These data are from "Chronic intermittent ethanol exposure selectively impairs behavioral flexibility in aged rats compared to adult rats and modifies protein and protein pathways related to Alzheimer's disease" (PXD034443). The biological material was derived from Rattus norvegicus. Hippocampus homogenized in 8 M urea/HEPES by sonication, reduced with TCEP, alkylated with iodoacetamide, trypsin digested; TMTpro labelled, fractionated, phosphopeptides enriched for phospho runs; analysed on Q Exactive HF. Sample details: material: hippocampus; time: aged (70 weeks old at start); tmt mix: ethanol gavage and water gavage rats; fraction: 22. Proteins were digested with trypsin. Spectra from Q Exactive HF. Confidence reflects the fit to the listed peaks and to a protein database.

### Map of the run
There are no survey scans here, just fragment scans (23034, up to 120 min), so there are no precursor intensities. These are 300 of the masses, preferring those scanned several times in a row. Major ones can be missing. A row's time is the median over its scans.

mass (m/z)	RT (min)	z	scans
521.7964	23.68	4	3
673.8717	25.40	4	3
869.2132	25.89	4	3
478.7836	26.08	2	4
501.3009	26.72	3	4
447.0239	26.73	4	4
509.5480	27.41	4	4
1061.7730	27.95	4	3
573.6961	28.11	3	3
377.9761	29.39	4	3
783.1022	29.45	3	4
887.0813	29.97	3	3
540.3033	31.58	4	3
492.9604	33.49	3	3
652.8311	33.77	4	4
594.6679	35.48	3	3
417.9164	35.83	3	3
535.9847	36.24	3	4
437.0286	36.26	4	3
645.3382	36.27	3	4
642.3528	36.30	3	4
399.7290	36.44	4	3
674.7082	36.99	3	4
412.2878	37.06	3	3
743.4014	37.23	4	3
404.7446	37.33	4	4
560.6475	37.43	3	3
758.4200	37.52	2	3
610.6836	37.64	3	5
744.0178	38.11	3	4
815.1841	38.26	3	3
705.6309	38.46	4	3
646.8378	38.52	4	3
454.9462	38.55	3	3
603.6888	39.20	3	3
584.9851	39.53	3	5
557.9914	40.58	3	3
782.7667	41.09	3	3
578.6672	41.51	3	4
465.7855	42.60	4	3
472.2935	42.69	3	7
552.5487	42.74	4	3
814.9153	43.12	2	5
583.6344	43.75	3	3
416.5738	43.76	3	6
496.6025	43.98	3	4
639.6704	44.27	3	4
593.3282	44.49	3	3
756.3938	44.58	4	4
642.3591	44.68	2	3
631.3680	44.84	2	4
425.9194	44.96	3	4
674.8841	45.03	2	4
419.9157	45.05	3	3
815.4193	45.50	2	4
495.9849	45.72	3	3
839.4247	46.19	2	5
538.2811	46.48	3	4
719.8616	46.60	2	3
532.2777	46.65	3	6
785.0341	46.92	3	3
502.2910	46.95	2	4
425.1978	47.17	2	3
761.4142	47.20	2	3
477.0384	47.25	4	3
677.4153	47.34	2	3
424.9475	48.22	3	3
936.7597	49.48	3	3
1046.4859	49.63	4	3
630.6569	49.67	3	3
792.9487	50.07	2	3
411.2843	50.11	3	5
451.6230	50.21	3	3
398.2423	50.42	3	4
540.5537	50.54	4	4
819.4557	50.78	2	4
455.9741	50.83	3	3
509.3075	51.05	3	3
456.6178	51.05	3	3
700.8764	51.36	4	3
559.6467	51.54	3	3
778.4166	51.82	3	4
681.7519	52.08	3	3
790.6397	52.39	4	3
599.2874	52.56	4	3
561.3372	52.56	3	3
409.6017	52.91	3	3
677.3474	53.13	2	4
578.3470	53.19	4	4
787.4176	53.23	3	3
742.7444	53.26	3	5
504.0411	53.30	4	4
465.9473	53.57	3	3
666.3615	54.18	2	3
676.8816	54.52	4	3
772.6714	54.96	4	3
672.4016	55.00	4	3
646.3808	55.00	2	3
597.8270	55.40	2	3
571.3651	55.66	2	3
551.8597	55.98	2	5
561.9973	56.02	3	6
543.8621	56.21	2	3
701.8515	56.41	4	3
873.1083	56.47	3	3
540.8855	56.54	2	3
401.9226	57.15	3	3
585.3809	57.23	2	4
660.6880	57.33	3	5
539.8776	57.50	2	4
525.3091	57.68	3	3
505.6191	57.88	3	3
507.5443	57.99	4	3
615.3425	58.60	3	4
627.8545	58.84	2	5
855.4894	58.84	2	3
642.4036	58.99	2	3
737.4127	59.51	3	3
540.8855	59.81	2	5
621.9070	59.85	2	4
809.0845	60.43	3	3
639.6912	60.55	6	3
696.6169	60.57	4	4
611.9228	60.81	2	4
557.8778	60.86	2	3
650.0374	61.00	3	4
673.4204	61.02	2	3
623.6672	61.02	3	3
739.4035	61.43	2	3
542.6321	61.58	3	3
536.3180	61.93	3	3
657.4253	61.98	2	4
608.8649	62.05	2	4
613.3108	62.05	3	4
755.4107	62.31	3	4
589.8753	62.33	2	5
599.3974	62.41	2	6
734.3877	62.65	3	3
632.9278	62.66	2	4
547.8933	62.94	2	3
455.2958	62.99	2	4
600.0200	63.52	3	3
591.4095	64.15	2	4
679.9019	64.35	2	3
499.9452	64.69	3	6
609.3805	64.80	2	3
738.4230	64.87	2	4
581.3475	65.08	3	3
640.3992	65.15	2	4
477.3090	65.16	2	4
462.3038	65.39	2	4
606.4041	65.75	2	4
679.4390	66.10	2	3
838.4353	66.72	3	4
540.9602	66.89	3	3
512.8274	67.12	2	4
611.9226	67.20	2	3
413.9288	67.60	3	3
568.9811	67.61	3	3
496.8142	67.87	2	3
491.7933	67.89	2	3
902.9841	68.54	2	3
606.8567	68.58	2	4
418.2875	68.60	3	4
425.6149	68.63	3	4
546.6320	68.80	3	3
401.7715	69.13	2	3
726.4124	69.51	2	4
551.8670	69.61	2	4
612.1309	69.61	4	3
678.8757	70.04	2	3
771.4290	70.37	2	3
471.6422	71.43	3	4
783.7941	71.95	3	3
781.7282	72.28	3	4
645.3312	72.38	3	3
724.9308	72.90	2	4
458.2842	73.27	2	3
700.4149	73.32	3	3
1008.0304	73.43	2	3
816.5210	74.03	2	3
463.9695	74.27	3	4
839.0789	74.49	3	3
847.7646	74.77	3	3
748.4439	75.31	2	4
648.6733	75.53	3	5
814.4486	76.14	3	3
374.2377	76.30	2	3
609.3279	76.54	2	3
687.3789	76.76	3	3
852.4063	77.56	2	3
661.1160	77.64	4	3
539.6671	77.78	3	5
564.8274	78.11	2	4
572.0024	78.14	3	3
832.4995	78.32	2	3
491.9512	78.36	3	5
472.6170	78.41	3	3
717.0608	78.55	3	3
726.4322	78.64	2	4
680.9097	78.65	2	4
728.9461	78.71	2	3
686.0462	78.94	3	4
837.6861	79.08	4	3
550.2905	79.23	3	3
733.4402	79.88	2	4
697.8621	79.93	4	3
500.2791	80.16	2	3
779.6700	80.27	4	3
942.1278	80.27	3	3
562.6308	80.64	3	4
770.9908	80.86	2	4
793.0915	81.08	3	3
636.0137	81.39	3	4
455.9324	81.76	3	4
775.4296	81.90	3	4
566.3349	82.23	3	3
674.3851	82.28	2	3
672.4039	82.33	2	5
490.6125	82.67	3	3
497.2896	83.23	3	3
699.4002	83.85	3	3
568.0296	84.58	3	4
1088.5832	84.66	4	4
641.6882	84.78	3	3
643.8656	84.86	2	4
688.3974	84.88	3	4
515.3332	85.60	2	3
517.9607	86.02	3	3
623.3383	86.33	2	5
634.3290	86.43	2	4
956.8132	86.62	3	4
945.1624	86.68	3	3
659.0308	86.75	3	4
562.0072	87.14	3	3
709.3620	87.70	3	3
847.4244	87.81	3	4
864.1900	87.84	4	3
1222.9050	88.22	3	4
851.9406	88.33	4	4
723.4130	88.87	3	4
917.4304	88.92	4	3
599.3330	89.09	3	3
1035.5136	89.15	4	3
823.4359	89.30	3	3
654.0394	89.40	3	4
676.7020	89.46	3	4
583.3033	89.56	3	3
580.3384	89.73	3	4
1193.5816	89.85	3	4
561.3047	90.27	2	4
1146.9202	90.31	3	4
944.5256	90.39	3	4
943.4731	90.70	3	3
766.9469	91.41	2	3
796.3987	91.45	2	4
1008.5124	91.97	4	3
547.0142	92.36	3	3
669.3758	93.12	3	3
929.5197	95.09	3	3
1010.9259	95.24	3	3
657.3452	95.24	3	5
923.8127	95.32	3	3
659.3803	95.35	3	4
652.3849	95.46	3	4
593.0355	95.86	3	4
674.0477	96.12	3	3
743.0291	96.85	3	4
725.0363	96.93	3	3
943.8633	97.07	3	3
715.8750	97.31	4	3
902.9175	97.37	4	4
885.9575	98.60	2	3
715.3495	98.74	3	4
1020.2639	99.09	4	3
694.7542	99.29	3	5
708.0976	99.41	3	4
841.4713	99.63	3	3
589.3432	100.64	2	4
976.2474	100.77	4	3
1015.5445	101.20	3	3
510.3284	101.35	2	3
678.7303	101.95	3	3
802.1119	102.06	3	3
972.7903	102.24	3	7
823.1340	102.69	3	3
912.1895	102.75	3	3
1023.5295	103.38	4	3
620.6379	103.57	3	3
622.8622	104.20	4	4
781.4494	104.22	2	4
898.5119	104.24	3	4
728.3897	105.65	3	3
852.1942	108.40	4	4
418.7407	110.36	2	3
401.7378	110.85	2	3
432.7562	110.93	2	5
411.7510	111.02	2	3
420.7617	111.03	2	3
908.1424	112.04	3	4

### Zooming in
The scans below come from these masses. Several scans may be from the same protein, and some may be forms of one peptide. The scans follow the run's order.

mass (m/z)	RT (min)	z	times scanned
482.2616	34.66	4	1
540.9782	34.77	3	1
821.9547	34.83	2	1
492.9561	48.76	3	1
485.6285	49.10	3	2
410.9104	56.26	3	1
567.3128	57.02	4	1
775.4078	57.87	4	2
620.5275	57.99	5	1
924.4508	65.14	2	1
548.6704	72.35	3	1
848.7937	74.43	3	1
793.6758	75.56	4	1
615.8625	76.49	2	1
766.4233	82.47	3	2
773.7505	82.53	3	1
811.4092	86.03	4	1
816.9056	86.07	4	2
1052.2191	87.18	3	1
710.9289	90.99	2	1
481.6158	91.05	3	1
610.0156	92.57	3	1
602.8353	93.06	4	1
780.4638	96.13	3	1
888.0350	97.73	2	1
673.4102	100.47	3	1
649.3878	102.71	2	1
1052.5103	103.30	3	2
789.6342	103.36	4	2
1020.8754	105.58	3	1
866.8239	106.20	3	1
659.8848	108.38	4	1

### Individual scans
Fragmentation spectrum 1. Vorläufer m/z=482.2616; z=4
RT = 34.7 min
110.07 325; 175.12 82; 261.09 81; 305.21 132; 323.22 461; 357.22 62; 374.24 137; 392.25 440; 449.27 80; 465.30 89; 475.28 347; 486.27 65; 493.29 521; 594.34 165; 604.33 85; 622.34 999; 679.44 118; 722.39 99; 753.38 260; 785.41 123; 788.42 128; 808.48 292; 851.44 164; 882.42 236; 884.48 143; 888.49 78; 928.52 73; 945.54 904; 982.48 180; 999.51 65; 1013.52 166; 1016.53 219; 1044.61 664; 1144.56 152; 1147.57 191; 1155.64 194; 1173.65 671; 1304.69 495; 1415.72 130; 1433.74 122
Candidate: no confident match

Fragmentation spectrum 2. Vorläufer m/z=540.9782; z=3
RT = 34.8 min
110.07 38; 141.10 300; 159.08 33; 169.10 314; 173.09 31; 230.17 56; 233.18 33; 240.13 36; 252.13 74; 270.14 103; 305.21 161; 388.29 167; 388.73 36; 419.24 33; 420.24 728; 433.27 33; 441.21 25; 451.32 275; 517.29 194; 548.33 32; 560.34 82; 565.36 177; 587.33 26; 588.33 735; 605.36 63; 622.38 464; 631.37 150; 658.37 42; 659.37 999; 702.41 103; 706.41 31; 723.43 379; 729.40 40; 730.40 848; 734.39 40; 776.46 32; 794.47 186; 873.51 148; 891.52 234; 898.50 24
Candidate: [TMTpro]-DPAAAPATGNK[TMTpro] (99%)
Interpreted peaks: 659.37 b4; 730.40 b5; 588.33 b3; 420.24 b1; 622.38 y3; 723.43 y4; 169.10 int(PA); 141.10 int(PA-CO); 451.32 y1; 891.52 y6; 517.29 b2; 794.47 y5; 565.36 y2; 305.21 whole tag; 631.37 a4; 873.51 y6-H2O; 702.41 a5; 270.14 int(PAT); 560.34 a3; 252.13 int(PAT-H2O); 605.36 y3-NH3; 388.73 y5-H2O++; 240.13 int(PAA); 159.08 int(TG); 776.46 y5-H2O; 548.33 y2-NH3; 706.41 y4-NH3; 173.09 int(AT); 441.21 int(PATGN); 898.50 b7

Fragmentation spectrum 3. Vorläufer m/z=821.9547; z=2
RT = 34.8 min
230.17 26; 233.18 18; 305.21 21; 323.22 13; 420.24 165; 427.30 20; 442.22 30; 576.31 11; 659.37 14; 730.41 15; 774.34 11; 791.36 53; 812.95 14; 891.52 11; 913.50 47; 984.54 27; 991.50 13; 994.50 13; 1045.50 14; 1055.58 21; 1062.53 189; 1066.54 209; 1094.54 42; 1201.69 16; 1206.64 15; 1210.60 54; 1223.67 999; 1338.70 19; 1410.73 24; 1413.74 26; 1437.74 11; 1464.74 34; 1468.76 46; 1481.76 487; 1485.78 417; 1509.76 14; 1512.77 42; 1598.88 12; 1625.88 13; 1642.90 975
Candidate: unknown

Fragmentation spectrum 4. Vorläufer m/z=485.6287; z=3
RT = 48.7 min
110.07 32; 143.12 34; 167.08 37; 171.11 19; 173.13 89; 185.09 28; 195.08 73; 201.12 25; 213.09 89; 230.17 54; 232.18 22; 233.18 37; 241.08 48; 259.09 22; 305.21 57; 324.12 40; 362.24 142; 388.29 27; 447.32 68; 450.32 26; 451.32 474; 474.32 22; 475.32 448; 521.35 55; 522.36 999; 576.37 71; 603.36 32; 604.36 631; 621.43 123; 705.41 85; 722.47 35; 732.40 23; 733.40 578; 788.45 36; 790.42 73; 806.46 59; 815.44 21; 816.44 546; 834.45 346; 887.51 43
Candidate: [TMTpro]-GLEETVAK[TMTpro] (99%)
Interpreted peaks: 522.36 y2; 604.36 b3; 733.40 b4; 816.44 b5-H2O; 451.32 y1; 475.32 b2; 834.45 b5; 362.24 b1; 621.43 y3; 173.13 int(TV-CO); 705.41 a4; 576.37 a3; 447.32 a2; 806.46 a5; 305.21 whole tag; 241.08 int(EE-H2O); 722.47 y4; 143.12 int(VA-CO); 201.12 int(TV); 259.09 int(EE); 171.11 int(VA)

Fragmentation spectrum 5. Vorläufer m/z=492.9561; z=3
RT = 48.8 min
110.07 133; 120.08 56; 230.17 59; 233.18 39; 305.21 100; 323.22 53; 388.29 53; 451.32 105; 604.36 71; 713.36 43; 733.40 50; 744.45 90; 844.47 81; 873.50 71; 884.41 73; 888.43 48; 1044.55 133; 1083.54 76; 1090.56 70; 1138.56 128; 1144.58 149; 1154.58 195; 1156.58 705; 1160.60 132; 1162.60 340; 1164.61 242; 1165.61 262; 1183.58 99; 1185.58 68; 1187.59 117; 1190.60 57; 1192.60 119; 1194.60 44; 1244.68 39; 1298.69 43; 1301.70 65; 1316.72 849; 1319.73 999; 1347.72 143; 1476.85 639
Candidate: unidentified

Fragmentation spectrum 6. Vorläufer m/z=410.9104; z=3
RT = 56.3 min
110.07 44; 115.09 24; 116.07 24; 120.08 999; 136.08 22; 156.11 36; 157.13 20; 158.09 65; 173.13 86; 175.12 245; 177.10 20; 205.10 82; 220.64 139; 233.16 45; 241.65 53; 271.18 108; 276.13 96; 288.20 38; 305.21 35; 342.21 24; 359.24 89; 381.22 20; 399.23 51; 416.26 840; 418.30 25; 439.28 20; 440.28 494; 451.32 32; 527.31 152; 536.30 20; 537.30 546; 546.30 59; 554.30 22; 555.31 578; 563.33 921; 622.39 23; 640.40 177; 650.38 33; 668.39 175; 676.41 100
Candidate: [TMTpro]-YSLFGALR (99%)
Interpreted peaks: 120.08 imm F; 563.33 y5; 416.26 y4; 555.31 b2; 537.30 b2-H2O; 440.28 a1; 175.12 y1; 640.40 a3; 668.39 b3; 527.31 a2; 271.18 y2-NH3; 676.41 y6; 276.13 int(FGA); 359.24 y3; 205.10 int(FG); 158.09 y1-NH3; 546.30 y5-NH3; 399.23 y4-NH3; 288.20 y2; 305.21 whole tag; 650.38 b3-H2O; 342.21 y3-NH3; 136.08 imm Y; 177.10 int(FG-CO)

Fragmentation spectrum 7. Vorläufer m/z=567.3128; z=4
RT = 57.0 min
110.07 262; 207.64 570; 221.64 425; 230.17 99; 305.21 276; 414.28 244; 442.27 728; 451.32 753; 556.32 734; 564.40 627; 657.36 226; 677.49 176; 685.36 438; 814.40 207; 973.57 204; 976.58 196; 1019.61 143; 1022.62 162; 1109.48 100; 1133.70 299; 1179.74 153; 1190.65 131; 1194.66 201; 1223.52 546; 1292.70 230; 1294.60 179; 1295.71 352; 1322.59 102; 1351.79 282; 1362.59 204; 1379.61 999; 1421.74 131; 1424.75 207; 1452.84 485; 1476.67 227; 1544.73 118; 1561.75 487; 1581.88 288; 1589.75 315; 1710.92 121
Candidate: [TMTpro]-HNEETGDNVGPLIIK[TMTpro] and a sodium ion in place of a proton (+21.982 Da), position not fixed by the fragments (90%)
Interpreted peaks: 1379.61 b10; 451.32 y1; 556.32 b2; 442.27 b1; 564.40 y2; 1223.52 b8; 1561.75 a12; 1452.84 y11; 685.36 b3; 221.64 b1++; 1589.75 b12; 1581.88 y12; 1351.79 y10; 305.21 whole tag; 110.07 imm H; 414.28 a1; 1476.67 b11; 657.36 a3; 814.40 b4; 1362.59 b10-NH3; 1294.60 a9; 677.49 y3; 1710.92 y13; 1322.59 b9; 1109.48 b7

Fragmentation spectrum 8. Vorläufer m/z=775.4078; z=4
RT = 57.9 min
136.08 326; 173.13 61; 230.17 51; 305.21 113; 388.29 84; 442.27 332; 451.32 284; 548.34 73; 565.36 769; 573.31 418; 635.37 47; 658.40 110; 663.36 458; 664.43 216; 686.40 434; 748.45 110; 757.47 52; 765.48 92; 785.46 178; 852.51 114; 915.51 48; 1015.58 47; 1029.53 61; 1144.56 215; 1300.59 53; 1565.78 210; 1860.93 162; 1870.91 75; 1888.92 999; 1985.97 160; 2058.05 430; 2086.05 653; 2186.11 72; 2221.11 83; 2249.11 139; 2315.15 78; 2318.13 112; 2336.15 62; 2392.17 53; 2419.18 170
Candidate: [TMTpro]-HMLVEDDYTRPPEPVYSTVNK[TMTpro] (99%)
Interpreted peaks: 565.36 y2; 686.40 b3; 573.31 b2; 442.27 b1; 136.08 imm Y; 451.32 y1; 664.43 y3; 1144.56 b7; 785.46 b4; 852.51 y5; 305.21 whole tag; 748.45 y4-NH3; 658.40 a3; 765.48 y4; 1870.91 b13-NH3; 548.34 y2-NH3; 1029.53 b6; 757.47 a4; 1015.58 y6

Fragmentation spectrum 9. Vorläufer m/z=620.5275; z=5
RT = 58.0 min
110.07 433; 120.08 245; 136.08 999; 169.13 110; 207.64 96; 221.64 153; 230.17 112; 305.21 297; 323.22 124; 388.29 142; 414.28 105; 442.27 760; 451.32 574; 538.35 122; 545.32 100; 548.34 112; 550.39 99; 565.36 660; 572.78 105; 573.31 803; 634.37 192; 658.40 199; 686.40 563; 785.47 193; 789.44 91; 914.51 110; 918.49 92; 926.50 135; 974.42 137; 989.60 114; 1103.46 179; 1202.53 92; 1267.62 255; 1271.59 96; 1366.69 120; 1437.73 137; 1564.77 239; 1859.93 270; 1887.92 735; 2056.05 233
The same neutral mass as scan 8, in a different charge state and at about the same time. Recurring here: that scan's b1, b2, b3, b4, y1 and y2.
Candidate: [TMTpro]-HMLVEDDYTRPPEPVYSTVNK[TMTpro] (99%)
Interpreted peaks: 136.08 imm Y; 573.31 b2; 442.27 b1; 1887.92 b13; 565.36 y2; 451.32 y1; 686.40 b3; 110.07 imm H; 305.21 whole tag; 1859.93 a13; 1267.62 b19++; 1564.77 b10; 658.40 a3; 785.47 b4; 221.64 b1++; 548.34 y2-NH3; 914.51 b5; 414.28 a1; 572.78 b7++; 545.32 a2

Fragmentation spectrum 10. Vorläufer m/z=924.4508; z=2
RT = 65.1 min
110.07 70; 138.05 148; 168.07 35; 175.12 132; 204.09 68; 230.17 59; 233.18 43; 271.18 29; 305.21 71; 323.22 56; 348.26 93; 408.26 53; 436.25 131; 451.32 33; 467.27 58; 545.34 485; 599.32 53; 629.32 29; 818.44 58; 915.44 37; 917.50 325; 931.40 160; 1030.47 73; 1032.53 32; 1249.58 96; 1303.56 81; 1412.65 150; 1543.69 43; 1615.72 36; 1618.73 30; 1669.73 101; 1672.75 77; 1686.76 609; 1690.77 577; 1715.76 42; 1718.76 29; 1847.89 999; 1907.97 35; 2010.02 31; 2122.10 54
Candidate: [TMTpro]-MYGC[Carbamidomethyl]DVGTDGSLLR (99%)
Interpreted peaks: 1847.89 prec; 545.34 y5; 917.50 y9; 931.40 b5; 1412.65 y13; 175.12 y1; 436.25 b1; 1249.58 y12; 1303.56 b9; 1030.47 b6; 305.21 whole tag; 818.44 y8; 408.26 a1; 599.32 b2; 915.44 prec-H2O++; 1032.53 y10; 271.18 y2-NH3

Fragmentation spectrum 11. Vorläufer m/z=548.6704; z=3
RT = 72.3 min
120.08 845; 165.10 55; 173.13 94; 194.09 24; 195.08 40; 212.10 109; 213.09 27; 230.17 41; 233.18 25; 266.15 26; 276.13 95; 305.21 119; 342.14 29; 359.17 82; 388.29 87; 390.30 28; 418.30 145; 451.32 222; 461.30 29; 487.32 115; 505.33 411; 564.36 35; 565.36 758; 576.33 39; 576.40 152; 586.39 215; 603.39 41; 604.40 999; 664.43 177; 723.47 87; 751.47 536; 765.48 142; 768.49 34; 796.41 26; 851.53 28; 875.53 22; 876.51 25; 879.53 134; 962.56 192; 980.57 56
Candidate: [TMTpro]-LSVFQTVNK[TMTpro] (99%)
Interpreted peaks: 604.40 b3; 120.08 imm F; 565.36 y2; 751.47 b4; 505.33 b2; 451.32 y1; 586.39 b3-H2O; 962.56 b6-H2O; 664.43 y3; 576.40 a3; 418.30 b1; 765.48 y4; 879.53 b5; 305.21 whole tag; 487.32 b2-H2O; 276.13 int(FQ); 723.47 a4; 980.57 b6; 851.53 a5; 390.30 a1; 876.51 y5-NH3; 875.53 y5-H2O

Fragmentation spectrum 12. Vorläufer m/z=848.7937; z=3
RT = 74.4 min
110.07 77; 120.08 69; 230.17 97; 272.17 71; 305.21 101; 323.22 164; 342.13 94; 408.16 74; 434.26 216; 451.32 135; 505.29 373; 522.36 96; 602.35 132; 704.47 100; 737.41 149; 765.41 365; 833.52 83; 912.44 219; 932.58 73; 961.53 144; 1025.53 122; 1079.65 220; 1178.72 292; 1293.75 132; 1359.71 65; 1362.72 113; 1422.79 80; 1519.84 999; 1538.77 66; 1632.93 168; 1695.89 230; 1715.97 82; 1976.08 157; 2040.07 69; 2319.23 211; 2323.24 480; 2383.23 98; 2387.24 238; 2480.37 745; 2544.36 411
Candidate: [TMTpro]-EAPYM[Oxidation]LPEDVFVEK[TMTpro]PR (99%)
Interpreted peaks: 1519.84 y10; 2544.36 prec; 505.29 b2; 765.41 b4; 1178.72 y7; 1079.65 y6; 912.44 b5; 434.26 b1; 1632.93 y11; 1976.08 y14-CH4SO; 737.41 a4; 961.53 b6-CH4SO; 602.35 b3; 1293.75 y8; 1025.53 b6; 305.21 whole tag; 704.47 y3; 342.13 int(PED); 833.52 y4; 1715.97 y12-CH4SO; 1422.79 y9; 408.16 int(PYM[Oxidation]); 932.58 y5; 272.17 y2; 120.08 imm F; 2040.07 y14

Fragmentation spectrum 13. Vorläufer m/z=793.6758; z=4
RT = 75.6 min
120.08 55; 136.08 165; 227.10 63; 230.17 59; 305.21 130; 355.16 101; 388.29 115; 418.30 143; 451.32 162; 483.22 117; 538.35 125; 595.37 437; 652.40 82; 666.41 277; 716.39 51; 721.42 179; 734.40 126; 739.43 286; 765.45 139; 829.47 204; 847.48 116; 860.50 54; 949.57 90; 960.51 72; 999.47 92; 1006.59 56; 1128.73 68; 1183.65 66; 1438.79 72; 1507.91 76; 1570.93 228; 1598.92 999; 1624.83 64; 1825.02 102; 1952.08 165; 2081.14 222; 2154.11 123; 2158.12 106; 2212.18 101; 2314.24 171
Candidate: [TMTpro]-IFSSPLGC[Carbamidomethyl]K[TMTpro]PEQQMMYAGSK[TMTpro] (99%)
Interpreted peaks: 1598.92 b9; 595.37 y3; 739.43 b4; 666.41 y4; 1570.93 a9; 2081.14 b13; 829.47 y5; 721.42 b4-H2O; 136.08 imm Y; 451.32 y1; 418.30 b1; 305.21 whole tag; 538.35 y2; 483.22 int(PEQQ); 1825.02 b11; 355.16 int(PEQ); 2212.18 b14; 949.57 b6; 652.40 b3; 960.51 y6; 227.10 int(PE); 1006.59 b7; 120.08 imm F; 860.50 int(PLGC[Carbamidomethyl]K[TMTpro])

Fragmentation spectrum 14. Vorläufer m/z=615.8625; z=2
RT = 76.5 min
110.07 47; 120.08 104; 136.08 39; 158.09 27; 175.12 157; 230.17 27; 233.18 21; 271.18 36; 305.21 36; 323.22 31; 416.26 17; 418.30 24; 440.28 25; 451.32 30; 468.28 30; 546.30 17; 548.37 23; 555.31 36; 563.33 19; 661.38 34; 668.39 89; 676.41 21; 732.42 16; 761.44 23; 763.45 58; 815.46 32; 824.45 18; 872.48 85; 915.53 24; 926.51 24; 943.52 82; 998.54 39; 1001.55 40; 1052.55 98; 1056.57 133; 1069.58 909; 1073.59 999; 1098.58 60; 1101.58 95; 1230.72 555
The same neutral mass as scan 6, at another charge, but 20 min later. Shared peaks include scan 6's b2, b3, y1, y4, y5 and y6.
Candidate: [TMTpro]-YSLFGALR (99%)
Interpreted peaks: 1230.72 prec; 175.12 y1; 120.08 imm F; 668.39 b3; 872.48 b5; 943.52 b6; 763.45 y7; 136.08 imm Y; 555.31 b2; 271.18 y2-NH3; 305.21 whole tag; 815.46 b4; 468.28 b1; 158.09 y1-NH3; 440.28 a1; 915.53 a6; 676.41 y6; 563.33 y5; 546.30 y5-NH3; 416.26 y4

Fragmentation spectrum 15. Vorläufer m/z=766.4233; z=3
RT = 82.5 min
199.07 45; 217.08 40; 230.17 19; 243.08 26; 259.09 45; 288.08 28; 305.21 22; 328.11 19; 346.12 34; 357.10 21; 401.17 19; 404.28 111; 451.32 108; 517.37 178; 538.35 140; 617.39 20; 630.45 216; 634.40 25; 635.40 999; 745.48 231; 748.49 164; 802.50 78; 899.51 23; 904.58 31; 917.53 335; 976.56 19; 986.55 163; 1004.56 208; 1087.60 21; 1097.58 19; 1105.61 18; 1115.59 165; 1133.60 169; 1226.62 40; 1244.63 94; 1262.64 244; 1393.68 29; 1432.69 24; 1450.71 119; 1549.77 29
Candidate: [TMTpro]-VILDGDSEEMGVIPSK[TMTpro] (99%)
Interpreted peaks: 635.40 y3; 917.53 b6; 1262.64 b9; 745.48 b4; 630.45 b3; 1004.56 b7; 517.37 b2; 1133.60 b8; 1115.59 b8-H2O; 748.49 y4; 986.55 b7-H2O; 538.35 y2; 1450.71 b11; 404.28 b1; 451.32 y1; 1244.63 b9-H2O; 802.50 b5; 199.07 int(SE-H2O); 259.09 int(EE); 217.08 int(SE); 346.12 int(SEE); 904.58 y6; 1549.77 b12; 1393.68 b10; 288.08 int(DGD); 1432.69 b11-H2O; 899.51 b6-H2O; 305.21 whole tag; 617.39 y3-H2O; 976.56 a7; 401.17 int(LDGD); 328.11 int(SEE-H2O); 1105.61 a8

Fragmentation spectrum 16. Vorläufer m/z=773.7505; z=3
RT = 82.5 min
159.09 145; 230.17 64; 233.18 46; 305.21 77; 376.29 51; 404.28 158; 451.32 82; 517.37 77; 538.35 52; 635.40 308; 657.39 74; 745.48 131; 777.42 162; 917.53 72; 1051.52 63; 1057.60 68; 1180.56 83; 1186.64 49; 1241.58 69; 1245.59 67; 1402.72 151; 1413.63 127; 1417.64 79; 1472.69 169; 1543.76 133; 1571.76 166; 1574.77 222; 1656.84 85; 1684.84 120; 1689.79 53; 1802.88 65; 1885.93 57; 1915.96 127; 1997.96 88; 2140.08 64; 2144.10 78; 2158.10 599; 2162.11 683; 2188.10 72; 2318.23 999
Compared with scan 15, this peptide measures about 21.98 Da heavier. The peaks in common include scan 15's b1, b2, b4, b6, y1, y2 and y3. Moved by the same mass: that scan's b11 to 1472.69, b12 to 1571.76.
Candidate: [TMTpro]-VILDGDSEEMGVIPSK[TMTpro] + a sodium ion in place of a proton (+21.982 Da) (site open) (90%)
Interpreted peaks: 635.40 y3; 1574.77 y12; 1472.69 b11; 1571.76 b12; 404.28 b1; 1402.72 y10; 1543.76 a12; 745.48 b4; 1915.96 y15; 1684.84 b13; 1656.84 a13; 451.32 y1; 305.21 whole tag; 517.37 b2; 917.53 b6; 1802.88 y14; 1689.79 y13; 538.35 y2; 376.29 a1; 1186.64 y8

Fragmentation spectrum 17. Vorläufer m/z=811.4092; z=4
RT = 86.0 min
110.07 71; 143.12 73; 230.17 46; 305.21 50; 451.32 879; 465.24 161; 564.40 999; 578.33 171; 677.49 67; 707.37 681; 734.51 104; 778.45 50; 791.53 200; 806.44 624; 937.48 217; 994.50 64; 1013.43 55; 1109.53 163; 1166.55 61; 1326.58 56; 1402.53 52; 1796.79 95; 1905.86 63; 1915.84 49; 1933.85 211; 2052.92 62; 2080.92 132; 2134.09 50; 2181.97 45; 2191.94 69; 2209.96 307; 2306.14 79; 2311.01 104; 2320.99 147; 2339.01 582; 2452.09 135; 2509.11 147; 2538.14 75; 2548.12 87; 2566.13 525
Candidate: [TMTpro]-C[Carbamidomethyl]IEVMGDGC[Carbamidomethyl]LNNEHFEELGGILK[TMTpro] (99%)
Interpreted peaks: 564.40 y2; 451.32 y1; 707.37 b3; 806.44 b4; 2339.01 b17; 2566.13 b20; 2209.96 b16; 937.48 b5; 1933.85 b14; 791.53 y5; 578.33 b2; 1109.53 b7; 465.24 b1; 2509.11 b19; 2320.99 b17-H2O; 2452.09 b18; 2080.92 b15; 734.51 y4; 2311.01 a17; 1796.79 b13; 2548.12 b20-H2O; 2306.14 y18; 2538.14 a20; 110.07 imm H; 2191.94 b16-H2O; 677.49 y3; 994.50 b6; 1905.86 a14; 2052.92 a15; 1166.55 b8; 1326.58 b9; 778.45 a4; 305.21 whole tag; 2134.09 y16; 1915.84 b14-H2O; 2181.97 a16

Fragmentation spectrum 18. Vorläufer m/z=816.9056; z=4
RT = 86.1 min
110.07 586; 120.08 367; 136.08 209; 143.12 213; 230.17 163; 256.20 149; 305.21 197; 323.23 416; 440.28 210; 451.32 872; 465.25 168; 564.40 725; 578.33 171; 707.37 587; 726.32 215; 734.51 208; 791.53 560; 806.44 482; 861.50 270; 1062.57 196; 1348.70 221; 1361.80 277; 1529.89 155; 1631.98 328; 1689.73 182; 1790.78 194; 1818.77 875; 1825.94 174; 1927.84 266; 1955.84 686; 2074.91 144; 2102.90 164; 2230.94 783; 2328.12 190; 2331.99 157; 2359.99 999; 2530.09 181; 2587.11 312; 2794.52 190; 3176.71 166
Against scan 17, this peptide measures about 21.99 Da heavier. The peaks in common include scan 17's b1, b2, b3, b4, y1, y2, y4 and y5. Moved by the same mass: that scan's b13 to 1818.77, b14 to 1955.84, b15 to 2102.90, y18 to 2328.12.
Candidate: [TMTpro]-C[Carbamidomethyl]IEVMGDGC[Carbamidomethyl]LNNEHFEELGGILK[TMTpro] with a sodium ion in place of a proton (+21.982 Da); the site is not settled (90%)
Interpreted peaks: 1818.77 b13; 451.32 y1; 564.40 y2; 1955.84 b14; 707.37 b3; 110.07 imm H; 791.53 y5; 806.44 b4; 120.08 imm F; 1927.84 a14; 734.51 y4; 305.21 whole tag; 1790.78 a13; 2328.12 y18; 1825.94 y13; 578.33 b2; 465.25 b1; 2102.90 b15; 2074.91 a15

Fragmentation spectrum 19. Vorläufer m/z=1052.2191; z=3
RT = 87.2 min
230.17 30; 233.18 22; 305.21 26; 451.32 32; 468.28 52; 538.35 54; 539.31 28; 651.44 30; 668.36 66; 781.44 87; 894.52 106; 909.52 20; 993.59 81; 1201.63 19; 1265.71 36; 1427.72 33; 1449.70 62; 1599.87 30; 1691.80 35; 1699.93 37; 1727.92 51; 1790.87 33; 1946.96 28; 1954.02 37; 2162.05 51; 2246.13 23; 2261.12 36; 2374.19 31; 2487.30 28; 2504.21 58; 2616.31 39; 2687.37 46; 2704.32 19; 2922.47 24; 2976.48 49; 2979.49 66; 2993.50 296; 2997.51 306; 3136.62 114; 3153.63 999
Candidate: unidentified

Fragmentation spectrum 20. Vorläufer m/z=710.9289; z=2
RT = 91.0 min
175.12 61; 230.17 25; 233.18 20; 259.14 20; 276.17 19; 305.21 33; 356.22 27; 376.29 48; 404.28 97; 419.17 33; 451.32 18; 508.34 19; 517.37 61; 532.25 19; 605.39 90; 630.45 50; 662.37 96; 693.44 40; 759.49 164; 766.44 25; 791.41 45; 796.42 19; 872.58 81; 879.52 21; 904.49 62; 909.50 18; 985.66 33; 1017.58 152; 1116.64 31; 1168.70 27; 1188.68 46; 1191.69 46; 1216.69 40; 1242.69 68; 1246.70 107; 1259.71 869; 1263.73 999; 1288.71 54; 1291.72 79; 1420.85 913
Candidate: [TMTpro]-VLIEILC[Carbamidomethyl]TR (99%)
Interpreted peaks: 1420.85 prec; 759.49 b4; 1017.58 y8; 404.28 b1; 662.37 y5; 872.58 b5; 904.49 y7; 175.12 y1; 517.37 b2; 630.45 b3; 376.29 a1; 791.41 y6; 305.21 whole tag; 985.66 b6; 419.17 y3-NH3; 356.22 int(LIE); 259.14 y2-NH3; 532.25 y4-NH3; 276.17 y2

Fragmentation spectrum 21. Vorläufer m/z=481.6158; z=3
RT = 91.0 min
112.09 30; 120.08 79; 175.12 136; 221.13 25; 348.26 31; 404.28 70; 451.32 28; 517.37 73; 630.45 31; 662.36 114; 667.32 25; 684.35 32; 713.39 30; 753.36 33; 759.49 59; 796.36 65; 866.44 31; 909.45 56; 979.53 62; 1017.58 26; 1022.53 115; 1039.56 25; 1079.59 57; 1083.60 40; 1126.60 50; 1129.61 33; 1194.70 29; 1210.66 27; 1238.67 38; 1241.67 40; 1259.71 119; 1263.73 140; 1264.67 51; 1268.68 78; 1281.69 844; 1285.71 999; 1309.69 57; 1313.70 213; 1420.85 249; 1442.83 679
Candidate: [TMTpro]-VLIEILC[Carbamidomethyl]TR plus a sodium ion in place of a proton (+21.982 Da), site not determined (40%)
Interpreted peaks: 1442.83 prec; 175.12 y1; 1022.53 y8-NH3; 662.36 y5; 517.37 b2; 404.28 b1; 796.36 y6-NH3; 909.45 y7-NH3; 630.45 b3; 112.09 imm R-NH3; 1039.56 y8

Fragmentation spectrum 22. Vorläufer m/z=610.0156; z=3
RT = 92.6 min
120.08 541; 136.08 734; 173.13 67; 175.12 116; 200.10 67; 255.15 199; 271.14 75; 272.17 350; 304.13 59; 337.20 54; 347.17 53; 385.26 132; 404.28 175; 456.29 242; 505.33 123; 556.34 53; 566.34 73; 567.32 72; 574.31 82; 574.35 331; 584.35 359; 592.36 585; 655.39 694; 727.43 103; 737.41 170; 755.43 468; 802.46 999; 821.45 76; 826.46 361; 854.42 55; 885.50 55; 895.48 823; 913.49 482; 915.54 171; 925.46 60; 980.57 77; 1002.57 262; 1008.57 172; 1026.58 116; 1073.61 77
Candidate: [TMTpro]-VTSYASLFAQALPR (99%)
Interpreted peaks: 802.46 y7; 895.48 b6-H2O; 136.08 imm Y; 655.39 y6; 592.36 b3; 120.08 imm F; 913.49 b6; 755.43 b4; 826.46 b5; 584.35 y5; 272.17 y2; 574.35 b3-H2O; 1002.57 y9; 456.29 y4; 255.15 y2-NH3; 404.28 b1; 1008.57 b7-H2O; 915.54 y8; 737.41 b4-H2O; 385.26 y3; 505.33 b2; 175.12 y1; 1026.58 b7; 727.43 a4; 1073.61 y10; 271.14 int(AQA); 567.32 y5-NH3; 200.10 int(AQ); 885.50 a6; 347.17 int(FAQ)

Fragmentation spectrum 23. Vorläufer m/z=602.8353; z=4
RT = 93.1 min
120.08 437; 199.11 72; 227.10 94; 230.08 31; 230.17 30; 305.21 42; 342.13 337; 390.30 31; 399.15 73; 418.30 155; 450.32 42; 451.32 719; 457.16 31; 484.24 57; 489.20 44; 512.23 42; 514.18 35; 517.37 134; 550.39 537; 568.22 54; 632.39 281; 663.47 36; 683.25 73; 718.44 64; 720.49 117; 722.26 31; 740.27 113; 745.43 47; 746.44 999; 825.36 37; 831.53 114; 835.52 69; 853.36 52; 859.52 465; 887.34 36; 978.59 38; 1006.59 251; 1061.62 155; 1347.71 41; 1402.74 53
Candidate: [TMTpro]-LVDNIFPEDPEDGLVK[TMTpro] (99%)
Interpreted peaks: 746.44 b4; 451.32 y1; 550.39 y2; 859.52 b5; 120.08 imm F; 342.13 int(PED); 632.39 b3; 1006.59 b6; 1061.62 y7; 418.30 b1; 517.37 b2; 720.49 y4; 831.53 a5; 227.10 int(PE); 399.15 int(PEDG); 683.25 int(PEDPED); 199.11 int(PE-CO); 835.52 y5; 718.44 a4; 568.22 int(PEDPE); 1402.74 y10; 489.20 int(FPED); 512.23 int(PEDGL); 305.21 whole tag; 1347.71 b9; 978.59 a6; 663.47 y3; 457.16 int(DPED); 230.08 int(DN); 390.30 a1

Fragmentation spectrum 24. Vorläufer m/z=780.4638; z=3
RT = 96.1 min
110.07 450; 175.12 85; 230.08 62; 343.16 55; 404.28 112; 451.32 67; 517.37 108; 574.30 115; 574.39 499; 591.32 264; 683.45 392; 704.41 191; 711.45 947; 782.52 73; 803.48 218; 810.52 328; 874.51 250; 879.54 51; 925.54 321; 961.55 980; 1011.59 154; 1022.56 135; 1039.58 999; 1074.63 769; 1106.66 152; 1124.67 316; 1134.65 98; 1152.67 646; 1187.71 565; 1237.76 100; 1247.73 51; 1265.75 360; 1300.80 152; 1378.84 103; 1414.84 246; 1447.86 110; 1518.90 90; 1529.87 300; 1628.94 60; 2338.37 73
Candidate: [TMTpro]-VLGHVN[Deamidated]NILISAVLPTAFR (99%)
Interpreted peaks: 1039.58 b7; 961.55 y9; 711.45 b4; 1074.63 y10; 1152.67 b8; 1187.71 y11; 574.39 b3; 110.07 imm H; 683.45 a4; 1265.75 b9; 810.52 b5; 925.54 b6; 1124.67 a8; 1529.87 y14; 591.32 y5; 874.51 y8; 1414.84 y13; 803.48 y7; 704.41 y6; 1011.59 a7; 1300.80 y12; 1022.56 b7-NH3; 574.30 y5-NH3; 404.28 b1; 1447.86 b11-H2O; 517.37 b2; 1378.84 b10; 1237.76 a9; 1134.65 b8-H2O; 1518.90 b12-H2O; 175.12 y1; 782.52 a5; 230.08 int(N[Deamidated]N); 1628.94 y15; 343.16 int(N[Deamidated]NI); 1247.73 b9-H2O

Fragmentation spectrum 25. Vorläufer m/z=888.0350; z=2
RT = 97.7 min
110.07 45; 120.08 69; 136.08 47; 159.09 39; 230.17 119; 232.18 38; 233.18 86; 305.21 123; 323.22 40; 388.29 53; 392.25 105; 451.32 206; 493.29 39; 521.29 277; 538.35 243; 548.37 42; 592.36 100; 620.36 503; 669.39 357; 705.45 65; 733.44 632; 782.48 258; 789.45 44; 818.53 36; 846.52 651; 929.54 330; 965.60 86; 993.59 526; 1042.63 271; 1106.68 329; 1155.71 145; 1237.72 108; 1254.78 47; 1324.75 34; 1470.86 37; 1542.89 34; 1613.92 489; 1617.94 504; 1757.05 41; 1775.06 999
Candidate: [TMTpro]-SEVILFIMSK[TMTpro] (99%)
Interpreted peaks: 1775.06 prec; 846.52 b5; 733.44 b4; 993.59 b6; 620.36 b3; 669.39 y3; 929.54 y5; 1106.68 b7; 521.29 b2; 1042.63 y6; 782.48 y4; 538.35 y2; 451.32 y1; 1155.71 y7; 305.21 whole tag; 1237.72 b8; 392.25 b1; 592.36 a3; 965.60 a6; 120.08 imm F; 705.45 a4; 1254.78 y8; 493.29 a2; 818.53 a5; 1324.75 b9

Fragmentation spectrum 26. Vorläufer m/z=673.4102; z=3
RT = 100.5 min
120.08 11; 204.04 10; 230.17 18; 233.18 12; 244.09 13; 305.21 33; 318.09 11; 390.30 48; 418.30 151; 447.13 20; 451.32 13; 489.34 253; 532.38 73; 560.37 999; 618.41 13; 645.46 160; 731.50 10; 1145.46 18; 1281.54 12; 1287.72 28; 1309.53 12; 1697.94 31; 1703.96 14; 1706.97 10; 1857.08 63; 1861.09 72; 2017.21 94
Candidate: [TMTpro]-SLLIPYLDNLVK[TMTpro] with a sodium ion in place of a proton (+21.982 Da) (unlocalised) (40%)
Interpreted peaks: 645.46 y3-H2O; 532.38 y2-H2O; 305.21 whole tag; 1287.72 y8; 618.41 b3; 451.32 y1; 731.50 b4

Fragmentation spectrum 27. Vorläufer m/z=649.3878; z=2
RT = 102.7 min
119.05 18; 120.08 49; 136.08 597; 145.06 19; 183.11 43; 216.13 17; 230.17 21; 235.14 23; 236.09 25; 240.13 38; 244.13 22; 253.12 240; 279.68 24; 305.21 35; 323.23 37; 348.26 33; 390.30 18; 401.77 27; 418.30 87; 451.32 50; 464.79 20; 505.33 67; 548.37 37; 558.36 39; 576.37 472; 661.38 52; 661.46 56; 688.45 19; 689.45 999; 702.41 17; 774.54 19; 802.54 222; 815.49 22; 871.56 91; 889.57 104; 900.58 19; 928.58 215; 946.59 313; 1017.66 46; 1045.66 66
Candidate: [TMTpro]-LSALLSGVYA (99%)
Interpreted peaks: 689.45 b4; 136.08 imm Y; 576.37 b3; 946.59 b7; 253.12 y2; 802.54 b5; 928.58 b7-H2O; 889.57 b6; 871.56 b6-H2O; 418.30 b1; 505.33 b2; 1045.66 b8; 661.46 a4; 1017.66 a8; 558.36 b3-H2O; 548.37 a3; 305.21 whole tag; 244.13 int(SGV); 774.54 a5; 145.06 int(SG); 390.30 a1

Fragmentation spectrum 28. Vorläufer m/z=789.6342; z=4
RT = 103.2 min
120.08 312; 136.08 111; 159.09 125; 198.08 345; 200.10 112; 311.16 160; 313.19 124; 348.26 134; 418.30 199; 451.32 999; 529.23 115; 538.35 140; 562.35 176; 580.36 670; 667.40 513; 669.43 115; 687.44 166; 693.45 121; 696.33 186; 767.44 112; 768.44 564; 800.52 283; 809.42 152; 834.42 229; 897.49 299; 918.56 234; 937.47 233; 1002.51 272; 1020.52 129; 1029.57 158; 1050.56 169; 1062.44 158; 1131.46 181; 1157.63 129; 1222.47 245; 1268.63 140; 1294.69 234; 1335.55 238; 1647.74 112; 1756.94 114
Candidate: TEGSLEGC[Carbamidomethyl]LDC[Carbamidomethyl]LLQALAQNNAETSEK[TMTpro] (90%)
Interpreted peaks: 451.32 y1; 580.36 y2; 768.44 y4; 667.40 y3; 897.49 y5; 1222.47 b11; 1335.55 b12; 562.35 y2-H2O; 1062.44 b10; 313.19 int(LQA); 1647.74 b15; 200.10 int(QA)

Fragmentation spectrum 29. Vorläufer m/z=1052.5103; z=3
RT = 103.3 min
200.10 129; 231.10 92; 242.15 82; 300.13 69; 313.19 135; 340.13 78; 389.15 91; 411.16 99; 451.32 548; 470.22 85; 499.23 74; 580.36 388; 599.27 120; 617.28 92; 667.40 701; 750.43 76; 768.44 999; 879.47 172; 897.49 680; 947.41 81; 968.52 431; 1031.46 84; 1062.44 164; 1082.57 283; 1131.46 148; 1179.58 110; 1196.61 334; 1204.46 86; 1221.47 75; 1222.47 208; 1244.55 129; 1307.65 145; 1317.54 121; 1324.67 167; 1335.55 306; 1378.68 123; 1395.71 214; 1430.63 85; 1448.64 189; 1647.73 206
Same neutral mass as scan 28, in a different charge state and at about the same time. The peaks in common include scan 28's b11, b12, b15, y1, y2, y3, y4 and y5.
Candidate: TEGSLEGC[Carbamidomethyl]LDC[Carbamidomethyl]LLQALAQNNAETSEK[TMTpro] (99%)
Interpreted peaks: 768.44 y4; 667.40 y3; 897.49 y5; 451.32 y1; 968.52 y6; 580.36 y2; 1196.61 y8; 1335.55 b12; 1082.57 y7; 1395.71 y10; 1222.47 b11; 1647.73 b15; 1448.64 b13; 879.47 y5-H2O; 1324.67 y9; 1062.44 b10; 1307.65 y9-NH3; 313.19 int(LQA); 200.10 int(QA); 1378.68 y10-NH3; 1317.54 b12-H2O; 599.27 b6-H2O; 1179.58 y8-NH3; 231.10 b2; 617.28 b6; 389.15 int(C[Carbamidomethyl]LD); 1204.46 b11-H2O; 470.22 b5-H2O; 1430.63 b13-H2O; 242.15 int(LQ); 947.41 b9; 750.43 y4-H2O; 300.13 int(NNA)

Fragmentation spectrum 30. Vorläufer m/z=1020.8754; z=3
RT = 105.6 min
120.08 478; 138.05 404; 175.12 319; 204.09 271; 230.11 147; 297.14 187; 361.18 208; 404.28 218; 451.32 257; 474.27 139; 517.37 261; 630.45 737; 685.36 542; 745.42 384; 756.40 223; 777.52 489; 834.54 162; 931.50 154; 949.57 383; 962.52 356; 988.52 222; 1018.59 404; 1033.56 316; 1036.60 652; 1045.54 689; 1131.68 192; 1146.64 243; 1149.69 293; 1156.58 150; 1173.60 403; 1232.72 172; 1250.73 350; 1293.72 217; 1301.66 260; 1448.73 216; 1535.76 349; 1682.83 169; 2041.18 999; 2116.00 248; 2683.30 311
Candidate: [TMTpro]-VLLFGDSITQFSFQQGGWGTLLADR (99%)
Interpreted peaks: 630.45 b3; 1045.54 y10; 1036.60 b7; 777.52 b4; 120.08 imm F; 1018.59 b7-H2O; 1173.60 y11; 745.42 y7; 949.57 b6; 1250.73 b9; 1535.76 y14; 175.12 y1; 1149.69 b8; 517.37 b2; 1301.66 y12; 988.52 y9; 404.28 b1; 1448.73 y13; 361.18 y3; 1131.68 b8-H2O; 1232.72 b9-H2O; 1682.83 y15; 834.54 b5; 931.50 y8; 1156.58 y11-NH3; 230.11 int(TQ); 474.27 y4

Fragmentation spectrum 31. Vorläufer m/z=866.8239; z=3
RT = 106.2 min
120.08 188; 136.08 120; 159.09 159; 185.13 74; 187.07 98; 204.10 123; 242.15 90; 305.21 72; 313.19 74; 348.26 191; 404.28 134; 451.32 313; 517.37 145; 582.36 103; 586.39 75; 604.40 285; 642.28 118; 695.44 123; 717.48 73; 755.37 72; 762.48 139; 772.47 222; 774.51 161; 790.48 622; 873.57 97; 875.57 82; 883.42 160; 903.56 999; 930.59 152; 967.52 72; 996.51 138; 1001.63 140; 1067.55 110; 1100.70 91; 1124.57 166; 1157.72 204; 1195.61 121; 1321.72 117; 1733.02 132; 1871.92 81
Candidate: [TMTpro]-VLSWIPSNSQQLQLAGALAIAN (90%)
Interpreted peaks: 903.56 b5; 790.48 b4; 604.40 b3; 772.47 b4-H2O; 159.09 imm W; 517.37 b2; 762.48 a4; 404.28 b1; 204.10 y2; 642.28 int(PSNSQQ); 187.07 y2-NH3; 242.15 int(QL); 875.57 a5; 586.39 b3-H2O; 313.19 int(QLA); 185.13 int(LA); 305.21 whole tag

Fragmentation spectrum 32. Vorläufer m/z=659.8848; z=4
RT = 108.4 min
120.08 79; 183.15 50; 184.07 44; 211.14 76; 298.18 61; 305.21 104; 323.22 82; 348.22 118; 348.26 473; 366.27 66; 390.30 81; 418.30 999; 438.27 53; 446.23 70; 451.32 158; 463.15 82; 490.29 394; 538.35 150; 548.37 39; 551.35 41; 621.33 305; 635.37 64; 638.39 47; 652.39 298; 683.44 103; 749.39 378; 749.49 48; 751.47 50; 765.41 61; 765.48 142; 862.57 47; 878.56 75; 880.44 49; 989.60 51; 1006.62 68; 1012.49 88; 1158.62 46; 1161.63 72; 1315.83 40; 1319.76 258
Candidate: [TMTpro]-IPC[Trioxidation]VDAGLISPLVQLLNSK[TMTpro] (85%)
Interpreted peaks: 418.30 b1; 652.39 y3; 451.32 y1; 538.35 y2; 765.48 y4; 305.21 whole tag; 463.15 int(PC[Trioxidation]VD); 390.30 a1; 211.14 int(PL); 878.56 y5; 1006.62 y6; 635.37 y3-NH3; 298.18 int(ISP); 765.41 b4; 438.27 int(PLVQ); 989.60 y6-NH3; 183.15 int(PL-CO); 880.44 b5; 551.35 int(PLVQL); 1315.83 y9

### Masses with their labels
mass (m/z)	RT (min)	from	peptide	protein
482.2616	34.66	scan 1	unassigned	-
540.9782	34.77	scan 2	[TMTpro]-DPAAAPATGNK[TMTpro]	Ogdh
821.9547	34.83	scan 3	unassigned	-
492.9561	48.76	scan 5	unassigned	-
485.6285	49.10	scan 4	[TMTpro]-GLEETVAK[TMTpro]	Kif5b
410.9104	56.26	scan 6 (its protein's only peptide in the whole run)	[TMTpro]-YSLFGALR	Mt-nd1 (rests on one peptide)
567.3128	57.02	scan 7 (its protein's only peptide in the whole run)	[TMTpro]-HNEETGDNVGPLIIK[TMTpro] with a sodium ion in place of a proton (+21.982 Da); the site is not settled	Cisd1 (rests on one peptide)
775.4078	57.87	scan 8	[TMTpro]-HMLVEDDYTRPPEPVYSTVNK[TMTpro]	Dlg2
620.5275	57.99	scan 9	[TMTpro]-HMLVEDDYTRPPEPVYSTVNK[TMTpro]	Dlg2
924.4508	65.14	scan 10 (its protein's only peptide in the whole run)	[TMTpro]-MYGC[Carbamidomethyl]DVGTDGSLLR	RT1.Al (rests on one peptide)
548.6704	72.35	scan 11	[TMTpro]-LSVFQTVNK[TMTpro]	Slc16a1
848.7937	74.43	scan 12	[TMTpro]-EAPYM[Oxidation]LPEDVFVEK[TMTpro]PR	Efr3b
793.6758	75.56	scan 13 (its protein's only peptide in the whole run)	[TMTpro]-IFSSPLGC[Carbamidomethyl]K[TMTpro]PEQQMMYAGSK[TMTpro]	Gmfb (rests on one peptide)
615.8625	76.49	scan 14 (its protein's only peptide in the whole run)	[TMTpro]-YSLFGALR	Mt-nd1 (rests on one peptide)
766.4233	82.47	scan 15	[TMTpro]-VILDGDSEEMGVIPSK[TMTpro]	Dlg2
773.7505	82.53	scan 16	[TMTpro]-VILDGDSEEMGVIPSK[TMTpro] with a sodium ion in place of a proton (+21.982 Da) (unlocalised)	Dlg2
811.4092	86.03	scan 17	[TMTpro]-C[Carbamidomethyl]IEVMGDGC[Carbamidomethyl]LNNEHFEELGGILK[TMTpro]	Ipo5
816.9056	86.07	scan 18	[TMTpro]-C[Carbamidomethyl]IEVMGDGC[Carbamidomethyl]LNNEHFEELGGILK[TMTpro] plus a sodium ion in place of a proton (+21.982 Da), site not determined	Ipo5
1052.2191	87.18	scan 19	unassigned	-
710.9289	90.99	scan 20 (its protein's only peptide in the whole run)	[TMTpro]-VLIEILC[Carbamidomethyl]TR	Anxa7 (rests on one peptide)
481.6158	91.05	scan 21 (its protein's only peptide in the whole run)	[TMTpro]-VLIEILC[Carbamidomethyl]TR, carrying a sodium ion in place of a proton (+21.982 Da) at an undetermined site (only a guess)	Anxa7, if the peptide is right (rests on one peptide)
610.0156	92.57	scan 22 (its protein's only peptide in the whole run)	[TMTpro]-VTSYASLFAQALPR	Tubgcp3 (rests on one peptide)
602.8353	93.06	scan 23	[TMTpro]-LVDNIFPEDPEDGLVK[TMTpro]	Efr3b
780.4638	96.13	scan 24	[TMTpro]-VLGHVN[Deamidated]NILISAVLPTAFR	Gdap1
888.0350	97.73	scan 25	[TMTpro]-SEVILFIMSK[TMTpro]	Efr3b
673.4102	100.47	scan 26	[TMTpro]-SLLIPYLDNLVK[TMTpro], carrying a sodium ion in place of a proton (+21.982 Da) at an undetermined site (only a guess)	Ipo5, if the peptide is right
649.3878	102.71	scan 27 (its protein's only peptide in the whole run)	[TMTpro]-LSALLSGVYA	Ulk1 (rests on one peptide)
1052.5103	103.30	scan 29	TEGSLEGC[Carbamidomethyl]LDC[Carbamidomethyl]LLQALAQNNAETSEK[TMTpro]	Rap1gds1
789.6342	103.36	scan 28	TEGSLEGC[Carbamidomethyl]LDC[Carbamidomethyl]LLQALAQNNAETSEK[TMTpro]	Rap1gds1
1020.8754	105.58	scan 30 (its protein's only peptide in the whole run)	[TMTpro]-VLLFGDSITQFSFQQGGWGTLLADR	Iah1 (rests on one peptide)
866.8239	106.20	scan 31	[TMTpro]-VLSWIPSNSQQLQLAGALAIAN	Rap1gds1
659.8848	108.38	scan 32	[TMTpro]-IPC[Trioxidation]VDAGLISPLVQLLNSK[TMTpro]	Rap1gds1

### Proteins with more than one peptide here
- Scans 8, 9, 15 and 16: 2 peptides of Disks large homolog 2 (Dlg2, Q63622). These scans cover residues 333-353 and 584-599 of its 852 residues.
- Scans 12, 23 and 25: 3 peptides of EFR3 homolog B (Efr3b, A0A8I5ZM57). These scans cover residues 18-33, 395-404 and 626-641 of its 817 residues.
- Scans 28, 29, 31 and 32: 3 peptides of Rap1 GTPase-GDP dissociation stimulator 1 (Rap1gds1, A0A0G2K1D2). These scans cover residues 19-44, 83-101 and 321-342 of its 607 residues.